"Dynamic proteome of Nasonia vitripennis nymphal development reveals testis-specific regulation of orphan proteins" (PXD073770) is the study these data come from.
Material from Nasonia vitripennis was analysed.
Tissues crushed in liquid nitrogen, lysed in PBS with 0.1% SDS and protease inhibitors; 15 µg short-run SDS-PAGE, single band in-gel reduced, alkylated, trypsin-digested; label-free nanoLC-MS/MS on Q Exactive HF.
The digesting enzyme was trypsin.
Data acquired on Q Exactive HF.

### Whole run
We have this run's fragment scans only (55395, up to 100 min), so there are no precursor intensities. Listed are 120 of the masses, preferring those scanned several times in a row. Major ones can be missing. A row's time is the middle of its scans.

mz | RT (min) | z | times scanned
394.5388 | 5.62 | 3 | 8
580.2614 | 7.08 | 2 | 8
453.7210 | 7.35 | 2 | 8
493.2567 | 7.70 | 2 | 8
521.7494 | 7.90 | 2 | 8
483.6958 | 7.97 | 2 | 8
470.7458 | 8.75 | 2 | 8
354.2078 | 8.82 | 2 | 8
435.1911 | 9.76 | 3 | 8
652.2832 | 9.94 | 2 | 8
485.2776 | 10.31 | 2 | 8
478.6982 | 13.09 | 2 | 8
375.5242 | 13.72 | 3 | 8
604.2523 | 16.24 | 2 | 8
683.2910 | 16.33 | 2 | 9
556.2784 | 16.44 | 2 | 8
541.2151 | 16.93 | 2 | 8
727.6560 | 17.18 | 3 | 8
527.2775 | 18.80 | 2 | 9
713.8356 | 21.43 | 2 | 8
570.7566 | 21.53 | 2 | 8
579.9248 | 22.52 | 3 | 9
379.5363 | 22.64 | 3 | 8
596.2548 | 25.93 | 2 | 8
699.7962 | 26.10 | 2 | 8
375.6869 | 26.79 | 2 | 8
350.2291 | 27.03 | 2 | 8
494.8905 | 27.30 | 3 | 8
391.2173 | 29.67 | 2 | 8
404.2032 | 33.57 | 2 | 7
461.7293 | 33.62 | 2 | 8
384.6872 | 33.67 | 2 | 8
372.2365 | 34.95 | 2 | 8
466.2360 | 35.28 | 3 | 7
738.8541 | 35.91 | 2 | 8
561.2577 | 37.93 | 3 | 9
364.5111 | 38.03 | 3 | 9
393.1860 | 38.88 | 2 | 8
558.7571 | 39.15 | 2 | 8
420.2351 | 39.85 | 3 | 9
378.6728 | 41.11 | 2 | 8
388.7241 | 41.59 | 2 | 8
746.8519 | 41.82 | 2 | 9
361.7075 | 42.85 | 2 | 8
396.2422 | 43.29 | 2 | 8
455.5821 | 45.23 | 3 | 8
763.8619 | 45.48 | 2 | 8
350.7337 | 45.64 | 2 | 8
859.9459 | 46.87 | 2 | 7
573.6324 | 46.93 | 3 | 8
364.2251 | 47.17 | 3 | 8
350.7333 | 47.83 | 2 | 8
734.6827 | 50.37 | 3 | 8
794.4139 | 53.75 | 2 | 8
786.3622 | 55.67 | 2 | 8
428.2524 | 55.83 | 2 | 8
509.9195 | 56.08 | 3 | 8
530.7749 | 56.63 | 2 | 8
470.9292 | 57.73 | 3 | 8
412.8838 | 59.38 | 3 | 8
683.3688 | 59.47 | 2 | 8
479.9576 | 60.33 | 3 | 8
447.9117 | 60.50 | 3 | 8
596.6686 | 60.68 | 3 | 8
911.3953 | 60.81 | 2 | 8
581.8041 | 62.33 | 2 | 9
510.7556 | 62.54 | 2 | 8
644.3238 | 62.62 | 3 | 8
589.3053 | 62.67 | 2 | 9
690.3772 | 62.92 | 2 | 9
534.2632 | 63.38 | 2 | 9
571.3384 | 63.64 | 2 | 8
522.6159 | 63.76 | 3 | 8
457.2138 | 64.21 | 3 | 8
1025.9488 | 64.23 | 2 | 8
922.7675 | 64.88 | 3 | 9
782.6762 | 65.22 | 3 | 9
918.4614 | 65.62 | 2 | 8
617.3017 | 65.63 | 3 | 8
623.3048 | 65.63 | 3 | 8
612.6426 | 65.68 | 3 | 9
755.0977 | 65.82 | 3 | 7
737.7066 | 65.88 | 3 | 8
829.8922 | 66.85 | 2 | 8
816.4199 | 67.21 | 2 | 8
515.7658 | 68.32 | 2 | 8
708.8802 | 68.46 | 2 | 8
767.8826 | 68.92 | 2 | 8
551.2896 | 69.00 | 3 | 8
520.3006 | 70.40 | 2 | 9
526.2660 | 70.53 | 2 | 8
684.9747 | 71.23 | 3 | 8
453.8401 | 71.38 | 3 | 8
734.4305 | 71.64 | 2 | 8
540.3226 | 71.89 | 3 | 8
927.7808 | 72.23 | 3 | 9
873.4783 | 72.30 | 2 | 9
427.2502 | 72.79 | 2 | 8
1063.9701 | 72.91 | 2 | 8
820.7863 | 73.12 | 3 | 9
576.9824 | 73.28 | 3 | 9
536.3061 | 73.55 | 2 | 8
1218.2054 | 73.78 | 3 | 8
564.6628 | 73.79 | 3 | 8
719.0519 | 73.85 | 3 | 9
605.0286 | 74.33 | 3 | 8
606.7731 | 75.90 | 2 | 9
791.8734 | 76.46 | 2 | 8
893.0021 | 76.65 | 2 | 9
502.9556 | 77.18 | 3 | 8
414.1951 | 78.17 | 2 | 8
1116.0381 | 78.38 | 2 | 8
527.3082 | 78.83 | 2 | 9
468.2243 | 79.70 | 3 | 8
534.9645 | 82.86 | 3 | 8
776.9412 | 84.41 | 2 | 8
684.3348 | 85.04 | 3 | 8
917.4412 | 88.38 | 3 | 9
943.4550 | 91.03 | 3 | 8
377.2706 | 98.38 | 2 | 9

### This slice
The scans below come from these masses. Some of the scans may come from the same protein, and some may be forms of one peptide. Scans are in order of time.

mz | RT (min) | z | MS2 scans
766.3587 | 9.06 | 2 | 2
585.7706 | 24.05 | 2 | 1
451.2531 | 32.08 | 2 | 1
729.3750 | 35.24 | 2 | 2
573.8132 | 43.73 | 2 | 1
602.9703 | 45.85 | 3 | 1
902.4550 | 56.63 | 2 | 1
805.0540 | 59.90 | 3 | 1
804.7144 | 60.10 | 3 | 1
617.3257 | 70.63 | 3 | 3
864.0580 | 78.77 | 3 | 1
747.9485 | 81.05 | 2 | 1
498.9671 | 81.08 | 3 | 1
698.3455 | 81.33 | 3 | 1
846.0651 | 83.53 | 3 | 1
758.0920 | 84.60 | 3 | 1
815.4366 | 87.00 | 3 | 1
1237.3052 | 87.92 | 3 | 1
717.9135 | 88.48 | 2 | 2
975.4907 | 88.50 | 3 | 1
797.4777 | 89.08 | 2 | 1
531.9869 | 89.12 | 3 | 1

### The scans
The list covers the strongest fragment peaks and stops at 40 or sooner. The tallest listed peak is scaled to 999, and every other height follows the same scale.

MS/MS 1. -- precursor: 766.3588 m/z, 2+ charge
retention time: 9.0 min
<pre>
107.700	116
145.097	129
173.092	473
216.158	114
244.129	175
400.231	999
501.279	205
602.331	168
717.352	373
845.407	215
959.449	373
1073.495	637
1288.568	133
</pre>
Proposed sequence: TAASQNNQDTTPQR (prob. 0.99)
From: Ubiquilin-like protein (100114641, A0A7M7HEF8)
What each peak is: y3 (400.231); y4 (501.279); y5 (602.331); y6 (717.352); y7 (845.407); y8 (959.449); y9 (1073.495); y11 (1288.568); b2 (173.092); b3 (244.129); a2 (145.097)

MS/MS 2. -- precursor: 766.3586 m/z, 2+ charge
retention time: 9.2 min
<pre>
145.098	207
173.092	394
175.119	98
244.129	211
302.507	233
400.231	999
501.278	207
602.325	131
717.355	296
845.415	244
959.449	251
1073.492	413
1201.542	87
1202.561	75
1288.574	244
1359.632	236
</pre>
Same precursor as scan 1 and at about the same time. Recurring here: scan 1's y3, y4, y5, y6, y7, y8, y9 and y11.
Proposed sequence: TAASQNNQDTTPQR (prob. 0.99)
From: Ubiquilin-like protein (100114641, A0A7M7HEF8)
What each peak is: y1 (175.119); y3 (400.231); y4 (501.278); y5 (602.325); y6 (717.355); y7 (845.415); y8 (959.449); y9 (1073.492); y10 (1201.542); y11 (1288.574); y12 (1359.632); b2 (173.092); b3 (244.129); a2 (145.098)

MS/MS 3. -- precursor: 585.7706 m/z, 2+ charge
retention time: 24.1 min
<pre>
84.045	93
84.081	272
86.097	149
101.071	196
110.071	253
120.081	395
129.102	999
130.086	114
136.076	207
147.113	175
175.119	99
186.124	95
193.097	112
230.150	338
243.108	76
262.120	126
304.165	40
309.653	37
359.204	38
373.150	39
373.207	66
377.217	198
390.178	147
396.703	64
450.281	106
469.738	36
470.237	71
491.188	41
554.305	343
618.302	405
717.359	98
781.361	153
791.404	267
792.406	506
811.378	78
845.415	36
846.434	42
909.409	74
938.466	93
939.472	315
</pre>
Proposed sequence: FNQYPQAM(ox)R (prob. 0.99)
From: 26S proteasome non-ATPase regulatory subunit 2 (100121377, A0A7M7GEY0)
What each peak is: y1 (175.119); y5 (618.302); y5 2+ (309.653); y6 (781.361); y7 (909.409); b2 (262.120); b3 (390.178); y5-CH4SO (554.305); b3-NH3 (373.150); immonium Q-NH3 (84.045); immonium Q (101.071); immonium F (120.081); immonium Y (136.076)
Probable co-eluting peptide: TKFPEDFRK, charge 2, m/z 584.31; its peaks: y1 (147.113); b2 (230.150); b3 (377.217); y3 (450.281); y6 (791.404); y7 (938.466)

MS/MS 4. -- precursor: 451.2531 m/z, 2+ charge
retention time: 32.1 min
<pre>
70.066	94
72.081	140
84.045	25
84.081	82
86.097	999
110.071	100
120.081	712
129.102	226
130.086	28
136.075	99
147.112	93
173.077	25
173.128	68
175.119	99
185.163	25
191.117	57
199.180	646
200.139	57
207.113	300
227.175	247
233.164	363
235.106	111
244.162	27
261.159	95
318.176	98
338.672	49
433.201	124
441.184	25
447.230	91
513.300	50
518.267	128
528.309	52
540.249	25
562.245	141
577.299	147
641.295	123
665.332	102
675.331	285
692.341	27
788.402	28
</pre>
Proposed sequence: LLIEDGNK (prob. 0.99)
From: 26S proteasome non-ATPase regulatory subunit 2 (100121377, A0A7M7GEY0)
What each peak is: y1 (147.112); y2 (261.159); y3 (318.176); y4 (433.201); y5 (562.245); y6 (675.331); y7 (788.402); b2 (227.175); y1-H2O (129.102); y1-NH3 (130.086); a2 (199.180); immonium E-H2O (84.045); immonium K-NH3 (84.081); immonium L/I (86.097)

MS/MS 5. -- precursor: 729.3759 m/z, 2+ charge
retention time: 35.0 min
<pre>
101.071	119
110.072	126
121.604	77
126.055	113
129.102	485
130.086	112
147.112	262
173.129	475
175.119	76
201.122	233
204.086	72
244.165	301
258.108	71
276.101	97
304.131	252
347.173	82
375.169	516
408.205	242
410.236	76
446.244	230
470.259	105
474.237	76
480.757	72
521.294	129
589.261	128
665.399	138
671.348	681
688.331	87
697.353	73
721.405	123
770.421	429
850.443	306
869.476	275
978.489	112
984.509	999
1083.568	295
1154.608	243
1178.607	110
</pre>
Proposed sequence: VGM(ox)AVDVVGQAGNPK (prob. 0.99)
From: 26S proteasome non-ATPase regulatory subunit 2 (100121377, A0A7M7GEY0)
What each peak is: y1 (147.112); y2 (244.165); y7 (671.348); y8 (770.421); y9 (869.476); y10 (984.509); y11 (1083.568); y12 (1154.608); b3 (304.131); b4 (375.169); b5 (474.237); b6 (589.261); b7 (688.331); y1-NH3 (130.086); b5-CH4SO (410.236); a2 (129.102); a4 (347.173); a5 (446.244); internal-GM(ox)A (276.101); immonium Q (101.071)

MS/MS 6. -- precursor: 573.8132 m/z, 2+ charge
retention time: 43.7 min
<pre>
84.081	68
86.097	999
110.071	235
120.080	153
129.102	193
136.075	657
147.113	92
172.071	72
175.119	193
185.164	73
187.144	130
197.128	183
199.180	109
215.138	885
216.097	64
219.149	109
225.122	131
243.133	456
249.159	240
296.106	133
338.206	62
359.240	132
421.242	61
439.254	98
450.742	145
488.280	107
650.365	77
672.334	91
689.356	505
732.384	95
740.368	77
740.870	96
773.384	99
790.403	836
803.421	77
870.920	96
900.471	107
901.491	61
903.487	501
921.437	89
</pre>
Proposed sequence: ELLTNSEALR via the M+1 peak (prob. 0.99)
From: Ubiquilin-like protein (100114641, A0A7M7HEF8)
What each peak is: y1 (175.119); y3 (359.240); y4 (488.280); y6 (689.356); y7 (790.403); y8 (903.487); b2 (243.133); y6-NH3 (672.334); y7-NH3 (773.384); b2-H2O (225.122); b3-H2O (338.206); b4-H2O (439.254); a2 (215.138); internal-TN (216.097); immonium L/I (86.097)

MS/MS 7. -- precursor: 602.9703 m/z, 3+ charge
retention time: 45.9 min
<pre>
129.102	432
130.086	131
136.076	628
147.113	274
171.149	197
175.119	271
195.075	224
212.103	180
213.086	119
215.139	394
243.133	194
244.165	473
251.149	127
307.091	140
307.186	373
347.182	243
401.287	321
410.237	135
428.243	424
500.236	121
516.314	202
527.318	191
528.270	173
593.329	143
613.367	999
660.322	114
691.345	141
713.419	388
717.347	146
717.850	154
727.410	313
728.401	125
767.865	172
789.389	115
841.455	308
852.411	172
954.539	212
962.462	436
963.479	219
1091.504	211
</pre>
Proposed sequence: NPEINHM(ox)LNNPDLLR via the M+1 peak (prob. 0.95)
From: Ubiquilin-like protein (100114641, A0A7M7HEF8)
What each peak is: y1 (175.119); y3 (401.287); y4 (516.314); y5 (613.367); y5 2+ (307.186); y6 (727.410); y7 (841.455); y8 (954.539); b2 (212.103); y13-NH3 2+ (789.389); b2-NH3 (195.075)

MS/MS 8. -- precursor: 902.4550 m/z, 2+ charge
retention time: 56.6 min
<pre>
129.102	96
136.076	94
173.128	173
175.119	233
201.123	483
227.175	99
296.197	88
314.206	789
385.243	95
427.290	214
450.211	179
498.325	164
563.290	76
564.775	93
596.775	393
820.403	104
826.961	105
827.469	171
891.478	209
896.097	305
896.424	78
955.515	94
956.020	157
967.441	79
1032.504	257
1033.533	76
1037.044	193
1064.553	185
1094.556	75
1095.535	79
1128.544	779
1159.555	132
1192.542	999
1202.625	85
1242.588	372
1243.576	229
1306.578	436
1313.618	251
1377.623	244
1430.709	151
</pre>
Proposed sequence: SLLLANPQM(ox)QELM(ox)QR (prob. 0.99)
From: Ubiquilin-like protein (100114641, A0A7M7HEF8)
What each peak is: y1 (175.119); y3 (450.211); y4 (563.290); y6 (820.403); y7 (967.441); y9 (1192.542); y9 2+ (596.775); y10 (1306.578); y11 (1377.623); b2 (201.123); b3 (314.206); b4 (427.290); b5 (498.325); y9-CH4SO (1128.544); y9-CH4SO 2+ (564.775); y10-CH4SO (1242.588); y11-CH4SO (1313.618); b3-H2O (296.197); b10-H2O (1094.556); b10-NH3 (1095.535); a2 (173.128); internal-LL (227.175)

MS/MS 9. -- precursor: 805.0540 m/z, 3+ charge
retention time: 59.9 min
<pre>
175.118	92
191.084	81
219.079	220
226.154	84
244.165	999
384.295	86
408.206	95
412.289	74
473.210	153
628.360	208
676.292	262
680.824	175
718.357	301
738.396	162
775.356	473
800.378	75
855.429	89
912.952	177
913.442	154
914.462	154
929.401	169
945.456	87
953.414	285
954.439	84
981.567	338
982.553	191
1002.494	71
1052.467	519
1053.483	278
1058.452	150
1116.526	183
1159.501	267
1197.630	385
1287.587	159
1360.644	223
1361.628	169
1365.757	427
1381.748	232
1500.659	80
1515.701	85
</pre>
Proposed sequence: KAESSETYGVPFNNIVEDEQR via the M+1 peak (prob. 0.90)
From: Serine/threonine-protein phosphatase 6 regulatory subunit 3 (A0A7M7TBR5)
What each peak is: y1 (175.118); y5 (676.292); y6 (775.356); y8 (1002.494); y9 (1116.526); y11 (1360.644); y11 2+ (680.824); b9 (953.414); internal-PFNN (473.210)

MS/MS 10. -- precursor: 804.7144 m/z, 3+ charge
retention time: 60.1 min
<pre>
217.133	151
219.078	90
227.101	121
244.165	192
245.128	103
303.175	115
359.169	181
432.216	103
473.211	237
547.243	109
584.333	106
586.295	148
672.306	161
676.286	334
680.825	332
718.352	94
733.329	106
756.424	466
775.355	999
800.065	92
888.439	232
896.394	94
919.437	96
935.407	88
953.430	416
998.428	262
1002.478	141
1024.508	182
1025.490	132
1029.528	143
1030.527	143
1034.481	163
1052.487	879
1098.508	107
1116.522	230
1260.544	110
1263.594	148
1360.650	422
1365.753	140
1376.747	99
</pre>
Proposed sequence: KAESSETYGVPFNNIVEDEQR (prob. 0.99)
From: Serine/threonine-protein phosphatase 6 regulatory subunit 3 (A0A7M7TBR5)
What each peak is: y2 (303.175); y3 (432.216); y4 (547.243); y5 (676.286); y6 (775.355); y7 (888.439); y8 (1002.478); y9 (1116.522); y10 (1263.594); y11 (1360.650); y11 2+ (680.825); b7 (733.329); b8 (896.394); b9 (953.430); b10 (1052.487); y9-H2O (1098.508); y11-NH3 2+ (672.306); b9-H2O (935.407); b10-H2O (1034.481); internal-PF-CO (217.133); internal-PF (245.128); internal-PFN (359.169); internal-PFNN (473.211); internal-PFNNI (586.295)

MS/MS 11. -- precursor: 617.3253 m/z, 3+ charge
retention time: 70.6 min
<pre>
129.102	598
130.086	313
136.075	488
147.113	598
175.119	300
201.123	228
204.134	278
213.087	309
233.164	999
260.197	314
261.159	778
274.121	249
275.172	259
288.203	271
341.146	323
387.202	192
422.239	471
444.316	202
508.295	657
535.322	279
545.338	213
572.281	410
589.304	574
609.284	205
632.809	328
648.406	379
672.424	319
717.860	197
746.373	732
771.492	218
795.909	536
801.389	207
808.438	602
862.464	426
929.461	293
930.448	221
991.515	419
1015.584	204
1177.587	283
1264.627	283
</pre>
Proposed sequence: KFNAQPDQLC(cam)LIFAGK (prob. 0.99)
From: Ubiquilin-like protein (100114641, A0A7M7HEF8)
What each peak is: y1 (147.113); y2 (204.134); y3 (275.172); y4 (422.239); y5 (535.322); y6 (648.406); y7 (808.438); b5 (589.304); b7 (801.389); y1-H2O (129.102); y1-NH3 (130.086); b5-NH3 (572.281); internal-QPD (341.146); internal-LC(cam)L (387.202)
Probable co-eluting peptide: C(cam)GPM(ox)VLDALIK, charge 2, m/z 616.82; its peaks: y2 (260.197); y4 (444.316); y6 (672.424); y7 (771.492); y9 (1015.584)

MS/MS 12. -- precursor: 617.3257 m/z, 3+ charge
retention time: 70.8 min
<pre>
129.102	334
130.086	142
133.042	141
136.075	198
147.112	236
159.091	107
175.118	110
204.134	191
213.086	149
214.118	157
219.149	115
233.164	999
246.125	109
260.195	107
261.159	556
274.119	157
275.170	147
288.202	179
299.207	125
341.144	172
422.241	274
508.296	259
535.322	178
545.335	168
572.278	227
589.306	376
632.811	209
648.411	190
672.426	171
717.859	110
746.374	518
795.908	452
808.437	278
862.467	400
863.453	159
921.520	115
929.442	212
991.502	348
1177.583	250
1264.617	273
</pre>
The same precursor as scan 11 and at about the same time. Recurring here: that scan's b5, y1, y2, y3, y4, y5, y6 and y7.
Proposed sequence: KFNAQPDQLC(cam)LIFAGK (prob. 0.99)
From: Ubiquilin-like protein (100114641, A0A7M7HEF8)
What each peak is: y1 (147.112); y2 (204.134); y3 (275.170); y4 (422.241); y5 (535.322); y6 (648.411); y7 (808.437); y8 (921.520); b5 (589.306); b8 (929.442); y1-H2O (129.102); y1-NH3 (130.086); b5-NH3 (572.278); internal-QPD (341.144); immonium C(cam) (133.042)

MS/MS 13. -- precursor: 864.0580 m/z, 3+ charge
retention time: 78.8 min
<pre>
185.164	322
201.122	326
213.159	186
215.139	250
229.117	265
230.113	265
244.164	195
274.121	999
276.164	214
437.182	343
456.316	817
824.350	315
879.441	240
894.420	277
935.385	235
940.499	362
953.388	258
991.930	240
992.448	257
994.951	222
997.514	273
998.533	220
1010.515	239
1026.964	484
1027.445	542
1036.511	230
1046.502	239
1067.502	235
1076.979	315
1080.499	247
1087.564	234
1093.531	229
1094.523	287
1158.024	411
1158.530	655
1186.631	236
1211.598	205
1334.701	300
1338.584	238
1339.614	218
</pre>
Proposed sequence: HLSGELAGEWEELAIEGSEEM(ox)QK via the M+2 peak (prob. 0.60)
From: 26S proteasome non-ATPase regulatory subunit 2 (100121377, A0A7M7GEY0), if the peptide is right
What each peak is: y7 (824.350); y8 (953.388); b9 (894.420); b10 (1080.499); b12 (1338.584); y8-H2O (935.385)

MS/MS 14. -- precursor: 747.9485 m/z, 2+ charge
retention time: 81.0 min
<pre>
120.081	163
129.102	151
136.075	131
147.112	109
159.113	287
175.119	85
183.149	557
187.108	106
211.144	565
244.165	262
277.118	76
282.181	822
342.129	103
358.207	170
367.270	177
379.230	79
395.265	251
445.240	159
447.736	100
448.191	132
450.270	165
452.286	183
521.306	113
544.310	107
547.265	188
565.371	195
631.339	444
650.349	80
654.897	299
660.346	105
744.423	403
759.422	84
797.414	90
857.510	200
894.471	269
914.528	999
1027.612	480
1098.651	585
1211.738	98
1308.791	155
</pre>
Proposed sequence: SVPLALGLISVSNPK (prob. 0.99)
From: 26S proteasome non-ATPase regulatory subunit 2 (100121377, A0A7M7GEY0)
What each peak is: y1 (147.112); y2 (244.165); y3 (358.207); y4 (445.240); y5 (544.310); y6 (631.339); y7 (744.423); y8 (857.510); y9 (914.528); y10 (1027.612); y11 (1098.651); y12 (1211.738); y13 (1308.791); y13 2+ (654.897); b2 (187.108); y1-H2O (129.102); b4-H2O (379.230); b5-H2O (450.270); a2 (159.113); internal-PL-CO (183.149); internal-PL (211.144); internal-PLA (282.181); internal-PLAL (395.265); internal-PLALG (452.286); internal-PLALGL (565.371)
Probable co-eluting peptide: YFHVIVTGPEDSPFEGGLFK, charge 3, m/z 747.04; its peaks: y5 (521.306); b4 (547.265); y6 (650.349); b5 (660.346); b6 (759.422); y7 (797.414); y8 (894.471)

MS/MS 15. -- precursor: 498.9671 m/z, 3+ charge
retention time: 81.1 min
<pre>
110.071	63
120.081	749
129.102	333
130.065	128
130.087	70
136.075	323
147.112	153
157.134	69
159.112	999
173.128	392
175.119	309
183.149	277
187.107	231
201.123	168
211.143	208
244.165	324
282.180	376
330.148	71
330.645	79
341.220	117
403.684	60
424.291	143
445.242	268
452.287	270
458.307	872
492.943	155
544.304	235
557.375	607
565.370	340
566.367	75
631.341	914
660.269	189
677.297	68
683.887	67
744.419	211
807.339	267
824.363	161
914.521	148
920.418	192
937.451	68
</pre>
The same neutral mass as scan 14, in a different charge state and at about the same time. Shared peaks include that scan's b2, y1, y2, y4, y5, y6, y7 and y9.
Proposed sequence: SVPLALGLISVSNPK (prob. 0.99)
From: 26S proteasome non-ATPase regulatory subunit 2 (100121377, A0A7M7GEY0)
What each peak is: y1 (147.112); y2 (244.165); y4 (445.242); y5 (544.304); y6 (631.341); y7 (744.419); y9 (914.521); b2 (187.107); y1-H2O (129.102); y1-NH3 (130.087); a2 (159.112); internal-PLA (282.180); internal-PLALG (452.287); internal-PLALGL (565.370)
Probable co-eluting peptide: QNYRDFLVGLLR, charge 3, m/z 498.61; its peaks: y1 (175.119); y4 (458.307); y5 (557.375); b5 (677.297); b6 (824.363); b7 (937.451)

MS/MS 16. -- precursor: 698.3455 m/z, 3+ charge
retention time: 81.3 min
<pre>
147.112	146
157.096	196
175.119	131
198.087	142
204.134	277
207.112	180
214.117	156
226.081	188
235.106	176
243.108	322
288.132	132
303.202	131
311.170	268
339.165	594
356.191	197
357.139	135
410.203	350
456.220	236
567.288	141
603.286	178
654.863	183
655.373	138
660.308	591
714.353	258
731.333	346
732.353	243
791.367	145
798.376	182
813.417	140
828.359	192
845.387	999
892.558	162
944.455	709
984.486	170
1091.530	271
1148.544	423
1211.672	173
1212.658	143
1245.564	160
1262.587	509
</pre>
Proposed sequence: QNLAASFVNGFVNAGFGHDK (prob. 0.99)
From: 26S proteasome non-ATPase regulatory subunit 2 (100121377, A0A7M7GEY0)
What each peak is: y1 (147.112); y4 (456.220); y5 (603.286); y6 (660.308); y8 (845.387); y9 (944.455); y10 (1091.530); y11 (1148.544); y12 (1262.587); y15 2+ (798.376); b2 (243.108); b3 (356.191); y8-NH3 (828.359); y12-NH3 (1245.564); b2-NH3 (226.081); b3-NH3 (339.165); b4-NH3 (410.203); b6-H2O (567.288); b7-H2O (714.353); b8-H2O (813.417); b10-H2O (984.486); internal-SF-CO (207.112); internal-VN (214.117); internal-SF (235.106)

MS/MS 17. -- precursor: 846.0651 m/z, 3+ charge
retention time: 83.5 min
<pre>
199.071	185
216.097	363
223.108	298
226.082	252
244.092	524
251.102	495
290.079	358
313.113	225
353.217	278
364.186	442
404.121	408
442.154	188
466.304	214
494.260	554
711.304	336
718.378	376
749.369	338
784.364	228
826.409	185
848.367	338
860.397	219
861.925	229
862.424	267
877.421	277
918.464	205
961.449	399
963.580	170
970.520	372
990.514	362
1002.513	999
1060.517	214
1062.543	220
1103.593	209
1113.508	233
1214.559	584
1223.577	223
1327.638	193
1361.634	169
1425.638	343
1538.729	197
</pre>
Proposed sequence: NEC(cam)EPALALLSDYVLHSSNTM(ox)R (prob. 0.99)
From: 26S proteasome non-ATPase regulatory subunit 2 (100121377, A0A7M7GEY0)
What each peak is: y6 (711.304); y7 (848.367); y8 (961.449); y9 (1060.517); y10 (1223.577); y12 (1425.638); y13 (1538.729); y14 2+ (826.409); y15 2+ (861.925); y16 2+ (918.464); y18 2+ (1002.513); b2 (244.092); b3 (404.121); y7-CH4SO (784.364); y12-CH4SO (1361.634); b2-H2O (226.082); a2 (216.097); internal-EC(cam) (290.079); internal-PALA (353.217); internal-PALAL (466.304); y15 2+ isotope (862.424)

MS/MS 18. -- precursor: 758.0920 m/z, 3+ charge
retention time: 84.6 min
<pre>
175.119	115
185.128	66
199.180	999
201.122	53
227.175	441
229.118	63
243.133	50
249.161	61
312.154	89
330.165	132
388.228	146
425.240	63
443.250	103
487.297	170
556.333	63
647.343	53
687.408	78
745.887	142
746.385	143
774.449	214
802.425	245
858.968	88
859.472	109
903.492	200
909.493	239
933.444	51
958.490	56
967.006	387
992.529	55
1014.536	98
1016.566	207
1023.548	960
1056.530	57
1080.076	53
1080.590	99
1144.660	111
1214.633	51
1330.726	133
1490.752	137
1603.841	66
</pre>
Proposed sequence: LILDTILC(cam)GEKLESSIVGGVR (prob. 0.99)
From: Serine/threonine-protein phosphatase 6 regulatory subunit 3 (A0A7M7TBR5)
What each peak is: y1 (175.119); y4 (388.228); y5 (487.297); y7 (687.408); y8 (774.449); y9 (903.492); y10 (1016.566); y11 (1144.660); y13 (1330.726); y14 (1490.752); y14 2+ (745.887); y15 (1603.841); y15 2+ (802.425); y16 2+ (858.968); y17 2+ (909.493); y18 2+ (967.006); y19 2+ (1023.548); y20 2+ (1080.076); b2 (227.175); b5 (556.333); y18-NH3 2+ (958.490); y19-H2O 2+ (1014.536); a2 (199.180); internal-SI (201.122); internal-LD (229.118); internal-LE (243.133); internal-LDT-H2O (312.154); internal-LDT (330.165); internal-ILDT (443.250); y14 2+ isotope (746.385); y16 2+ isotope (859.472)

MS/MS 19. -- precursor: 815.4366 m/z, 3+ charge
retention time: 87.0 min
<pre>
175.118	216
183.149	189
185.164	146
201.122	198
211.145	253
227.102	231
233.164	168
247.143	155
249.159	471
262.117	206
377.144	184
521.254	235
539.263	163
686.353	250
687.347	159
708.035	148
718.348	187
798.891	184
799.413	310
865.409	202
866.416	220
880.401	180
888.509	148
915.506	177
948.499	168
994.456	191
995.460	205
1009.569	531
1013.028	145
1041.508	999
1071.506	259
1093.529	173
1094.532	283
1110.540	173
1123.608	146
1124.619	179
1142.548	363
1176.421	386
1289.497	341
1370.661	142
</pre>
Proposed sequence: LYSFIDKDQPLNPLLASFFSK via the M+1 peak (prob. 0.60)
From: Serine/threonine-protein phosphatase 6 regulatory subunit 3 (A0A7M7TBR5), if the peptide is right
What each peak is: y6 (686.353); y9 (1009.569); y10 (1123.608); b9 (1110.540); b9-NH3 (1093.529); a2 (249.159); b9-NH3 isotope (1094.532); y10 isotope (1124.619)

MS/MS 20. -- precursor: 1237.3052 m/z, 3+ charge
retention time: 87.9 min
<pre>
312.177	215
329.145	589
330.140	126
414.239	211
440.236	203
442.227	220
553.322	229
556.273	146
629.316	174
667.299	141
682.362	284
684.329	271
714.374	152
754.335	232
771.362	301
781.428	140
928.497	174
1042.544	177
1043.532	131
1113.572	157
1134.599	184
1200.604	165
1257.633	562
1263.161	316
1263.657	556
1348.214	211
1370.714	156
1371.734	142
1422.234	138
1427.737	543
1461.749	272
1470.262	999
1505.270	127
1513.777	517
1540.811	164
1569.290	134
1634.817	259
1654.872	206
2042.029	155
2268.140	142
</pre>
Proposed sequence: AAADINQSPFGLGSLGGLSGLENLGLGSANFVELQHR (prob. 0.99)
From: Ubiquilin-like protein (100114641, A0A7M7HEF8)
What each peak is: y2 (312.177); y3 (440.236); y4 (553.322); y5 (682.362); y6 (781.428); y7 (928.497); y8 (1042.544); y9 (1113.572); y10 (1200.604); y11 (1257.633); y11 2+ (629.316); y12 (1370.714); y13 (1427.737); y13 2+ (714.374); y14 (1540.811); y15 (1654.872); y22 (2268.140); y22 2+ (1134.599); y25 2+ (1263.161); y27 2+ (1348.214); y29 2+ (1470.262); y30 2+ (1513.777); y32 2+ (1634.817); b4 (329.145); b5 (442.227); b6 (556.273); b7 (684.329); b8 (771.362); y29-NH3 2+ (1461.749); y30-NH3 2+ (1505.270); y31-NH3 2+ (1569.290); b7-NH3 (667.299); b8-NH3 (754.335); internal-NQS (330.140); y25 2+ isotope (1263.657)

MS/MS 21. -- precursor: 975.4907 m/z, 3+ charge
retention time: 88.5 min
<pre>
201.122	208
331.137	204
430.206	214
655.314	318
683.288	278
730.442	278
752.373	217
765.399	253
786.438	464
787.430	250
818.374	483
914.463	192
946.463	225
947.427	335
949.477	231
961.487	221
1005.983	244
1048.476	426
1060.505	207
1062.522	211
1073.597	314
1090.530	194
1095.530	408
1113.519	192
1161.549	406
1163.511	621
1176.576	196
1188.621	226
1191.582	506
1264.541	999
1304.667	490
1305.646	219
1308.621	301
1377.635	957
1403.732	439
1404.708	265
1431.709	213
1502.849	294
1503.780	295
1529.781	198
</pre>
Proposed sequence: LAM(ox)QLNNLPLIEDIFTNC(cam)PDLSVQK, carrying a sodium ion in place of a proton (+21.982 Da) at an undetermined site (prob. 0.40)
From: 26S proteasome non-ATPase regulatory subunit 2 (100121377, A0A7M7GEY0), if the peptide is right
What each peak is: y7 (786.438); y8 (946.463); y9 (1060.505); y10 (1161.549); y11 (1308.621); y17 2+ (1005.983); y18 2+ (1062.522); y20 2+ (1176.576); b8 (914.463)

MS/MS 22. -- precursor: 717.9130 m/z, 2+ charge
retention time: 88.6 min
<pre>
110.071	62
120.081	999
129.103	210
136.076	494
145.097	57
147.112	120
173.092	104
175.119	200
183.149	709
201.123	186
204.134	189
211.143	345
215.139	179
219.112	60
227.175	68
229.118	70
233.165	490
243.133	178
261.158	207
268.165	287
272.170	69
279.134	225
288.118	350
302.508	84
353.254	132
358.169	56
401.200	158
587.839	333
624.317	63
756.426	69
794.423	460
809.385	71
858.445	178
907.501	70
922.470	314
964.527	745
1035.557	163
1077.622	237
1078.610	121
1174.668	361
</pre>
Proposed sequence: FLPLGLGLC(cam)FLGK (prob. 0.99)
From: 26S proteasome non-ATPase regulatory subunit 2 (100121377, A0A7M7GEY0)
What each peak is: y1 (147.112); y2 (204.134); y5 (624.317); y7 (794.423); y8 (907.501); y9 (964.527); y10 (1077.622); y11 (1174.668); y11 2+ (587.839); b2 (261.158); y1-H2O (129.103); a2 (233.165); internal-LP-CO (183.149); internal-LP (211.143); internal-PLG (268.165); immonium F (120.081)

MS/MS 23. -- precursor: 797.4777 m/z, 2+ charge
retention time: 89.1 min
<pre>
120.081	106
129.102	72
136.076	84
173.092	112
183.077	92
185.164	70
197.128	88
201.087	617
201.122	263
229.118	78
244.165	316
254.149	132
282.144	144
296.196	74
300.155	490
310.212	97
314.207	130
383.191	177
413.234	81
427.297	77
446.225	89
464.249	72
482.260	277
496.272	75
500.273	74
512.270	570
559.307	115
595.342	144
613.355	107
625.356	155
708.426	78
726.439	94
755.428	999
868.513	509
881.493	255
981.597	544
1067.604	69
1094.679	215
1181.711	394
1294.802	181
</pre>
Proposed sequence: EAVLSLLIPVLSDPK (prob. 0.99)
From: 26S proteasome non-ATPase regulatory subunit 2 (100121377, A0A7M7GEY0)
What each peak is: y2 (244.165); y4 (446.225); y5 (559.307); y7 (755.428); y8 (868.513); y9 (981.597); y10 (1094.679); y11 (1181.711); y12 (1294.802); b2 (201.087); b3 (300.155); b4 (413.234); b5 (500.273); b6 (613.355); b7 (726.439); y1-H2O (129.102); b2-H2O (183.077); b3-H2O (282.144); b5-H2O (482.260); b6-H2O (595.342); b7-H2O (708.426); a2 (173.092); internal-PV (197.128); internal-LS (201.122); internal-LSL-H2O (296.196); internal-IPV (310.212); internal-LSL (314.207); internal-PVLSD (512.270)

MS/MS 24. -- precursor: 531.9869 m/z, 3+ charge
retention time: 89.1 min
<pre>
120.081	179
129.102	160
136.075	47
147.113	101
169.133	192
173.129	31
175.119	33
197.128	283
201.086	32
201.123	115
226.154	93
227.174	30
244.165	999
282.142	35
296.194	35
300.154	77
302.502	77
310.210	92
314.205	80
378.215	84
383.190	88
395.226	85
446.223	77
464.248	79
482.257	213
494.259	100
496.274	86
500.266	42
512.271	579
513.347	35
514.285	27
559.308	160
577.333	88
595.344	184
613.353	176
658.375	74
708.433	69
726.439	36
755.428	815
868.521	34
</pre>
Same neutral mass as scan 23, in a different charge state and at about the same time. The peaks in common include that scan's b5, b6, b7, y2, y4, y5, y7 and y8.
Proposed sequence: EAVLSLLIPVLSDPK (prob. 0.99)
From: 26S proteasome non-ATPase regulatory subunit 2 (100121377, A0A7M7GEY0)
What each peak is: y1 (147.113); y2 (244.165); y4 (446.223); y5 (559.308); y6 (658.375); y7 (755.428); y7 2+ (378.215); y8 (868.521); b2 (201.086); b3 (300.154); b5 (500.266); b6 (613.353); b7 (726.439); y1-H2O (129.102); y2-H2O (226.154); b3-H2O (282.142); b4-H2O (395.226); b5-H2O (482.257); b6-H2O (595.344); b7-H2O (708.433); internal-PV-CO (169.133); internal-LS-CO (173.129); internal-PV (197.128); internal-LS (201.123); internal-LL (227.174); internal-LSL-H2O (296.194); internal-IPV (310.210); internal-LSL (314.205); internal-PVLSD (512.271)

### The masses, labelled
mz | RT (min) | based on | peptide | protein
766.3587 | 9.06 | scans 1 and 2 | TAASQNNQDTTPQR | Ubiquilin-like protein (A0A7M7HEF8)
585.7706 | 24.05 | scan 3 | FNQYPQAM(ox)R | 26S proteasome non-ATPase regulatory subunit 2 (A0A7M7GEY0)
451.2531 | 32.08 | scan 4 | LLIEDGNK | 26S proteasome non-ATPase regulatory subunit 2 (A0A7M7GEY0)
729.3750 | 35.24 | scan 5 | VGM(ox)AVDVVGQAGNPK | 26S proteasome non-ATPase regulatory subunit 2 (A0A7M7GEY0)
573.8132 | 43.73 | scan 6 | ELLTNSEALR via the M+1 peak | Ubiquilin-like protein (A0A7M7HEF8)
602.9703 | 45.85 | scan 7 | NPEINHM(ox)LNNPDLLR via the M+1 peak | Ubiquilin-like protein (A0A7M7HEF8)
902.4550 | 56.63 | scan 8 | SLLLANPQM(ox)QELM(ox)QR | Ubiquilin-like protein (A0A7M7HEF8)
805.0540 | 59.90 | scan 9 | KAESSETYGVPFNNIVEDEQR via the M+1 peak | Serine/threonine-protein phosphatase 6 regulatory subunit 3 (A0A7M7TBR5)
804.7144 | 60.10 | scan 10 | KAESSETYGVPFNNIVEDEQR | Serine/threonine-protein phosphatase 6 regulatory subunit 3 (A0A7M7TBR5)
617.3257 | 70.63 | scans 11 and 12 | KFNAQPDQLC(cam)LIFAGK | Ubiquilin-like protein (A0A7M7HEF8)
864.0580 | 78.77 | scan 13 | HLSGELAGEWEELAIEGSEEM(ox)QK via the M+2 peak (uncertain) | 26S proteasome non-ATPase regulatory subunit 2 (A0A7M7GEY0), if the peptide is right
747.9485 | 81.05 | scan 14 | SVPLALGLISVSNPK | 26S proteasome non-ATPase regulatory subunit 2 (A0A7M7GEY0)
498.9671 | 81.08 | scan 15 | SVPLALGLISVSNPK | 26S proteasome non-ATPase regulatory subunit 2 (A0A7M7GEY0)
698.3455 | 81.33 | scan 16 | QNLAASFVNGFVNAGFGHDK | 26S proteasome non-ATPase regulatory subunit 2 (A0A7M7GEY0)
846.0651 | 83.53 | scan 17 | NEC(cam)EPALALLSDYVLHSSNTM(ox)R | 26S proteasome non-ATPase regulatory subunit 2 (A0A7M7GEY0)
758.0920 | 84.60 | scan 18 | LILDTILC(cam)GEKLESSIVGGVR | Serine/threonine-protein phosphatase 6 regulatory subunit 3 (A0A7M7TBR5)
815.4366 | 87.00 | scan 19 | LYSFIDKDQPLNPLLASFFSK via the M+1 peak (uncertain) | Serine/threonine-protein phosphatase 6 regulatory subunit 3 (A0A7M7TBR5), if the peptide is right
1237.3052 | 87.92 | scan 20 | AAADINQSPFGLGSLGGLSGLENLGLGSANFVELQHR | Ubiquilin-like protein (A0A7M7HEF8)
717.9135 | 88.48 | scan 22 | FLPLGLGLC(cam)FLGK | 26S proteasome non-ATPase regulatory subunit 2 (A0A7M7GEY0)
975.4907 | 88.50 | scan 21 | LAM(ox)QLNNLPLIEDIFTNC(cam)PDLSVQK with a sodium ion in place of a proton (+21.982 Da); the site is not settled (only a guess) | 26S proteasome non-ATPase regulatory subunit 2 (A0A7M7GEY0), if the peptide is right
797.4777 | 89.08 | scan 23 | EAVLSLLIPVLSDPK | 26S proteasome non-ATPase regulatory subunit 2 (A0A7M7GEY0)
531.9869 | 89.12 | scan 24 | EAVLSLLIPVLSDPK | 26S proteasome non-ATPase regulatory subunit 2 (A0A7M7GEY0)

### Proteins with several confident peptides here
- Scans 1, 2, 6, 7, 8, 11, 12 and 20: 6 peptides of Ubiquilin-like protein (100114641, A0A7M7HEF8). These scans cover residues 42-57, 85-135, 139-148 and 168-197 of its 532 residues.
- Scans 3, 4, 5, 14, 15, 16, 17, 22, 23 and 24: 8 peptides of 26S proteasome non-ATPase regulatory subunit 2 (100121377, A0A7M7GEY0). These scans cover residues 242-250, 353-380, 440-461, 478-492, 540-552, 675-689 and 832-846 of its 893 residues. Scans 13 and 21 may belong here too.
- Scans 9, 10 and 18: 2 peptides of Serine/threonine-protein phosphatase 6 regulatory subunit 3 (A0A7M7TBR5). These scans cover residues 290-310 and 323-343 of its 869 residues. Scan 19 may belong here too.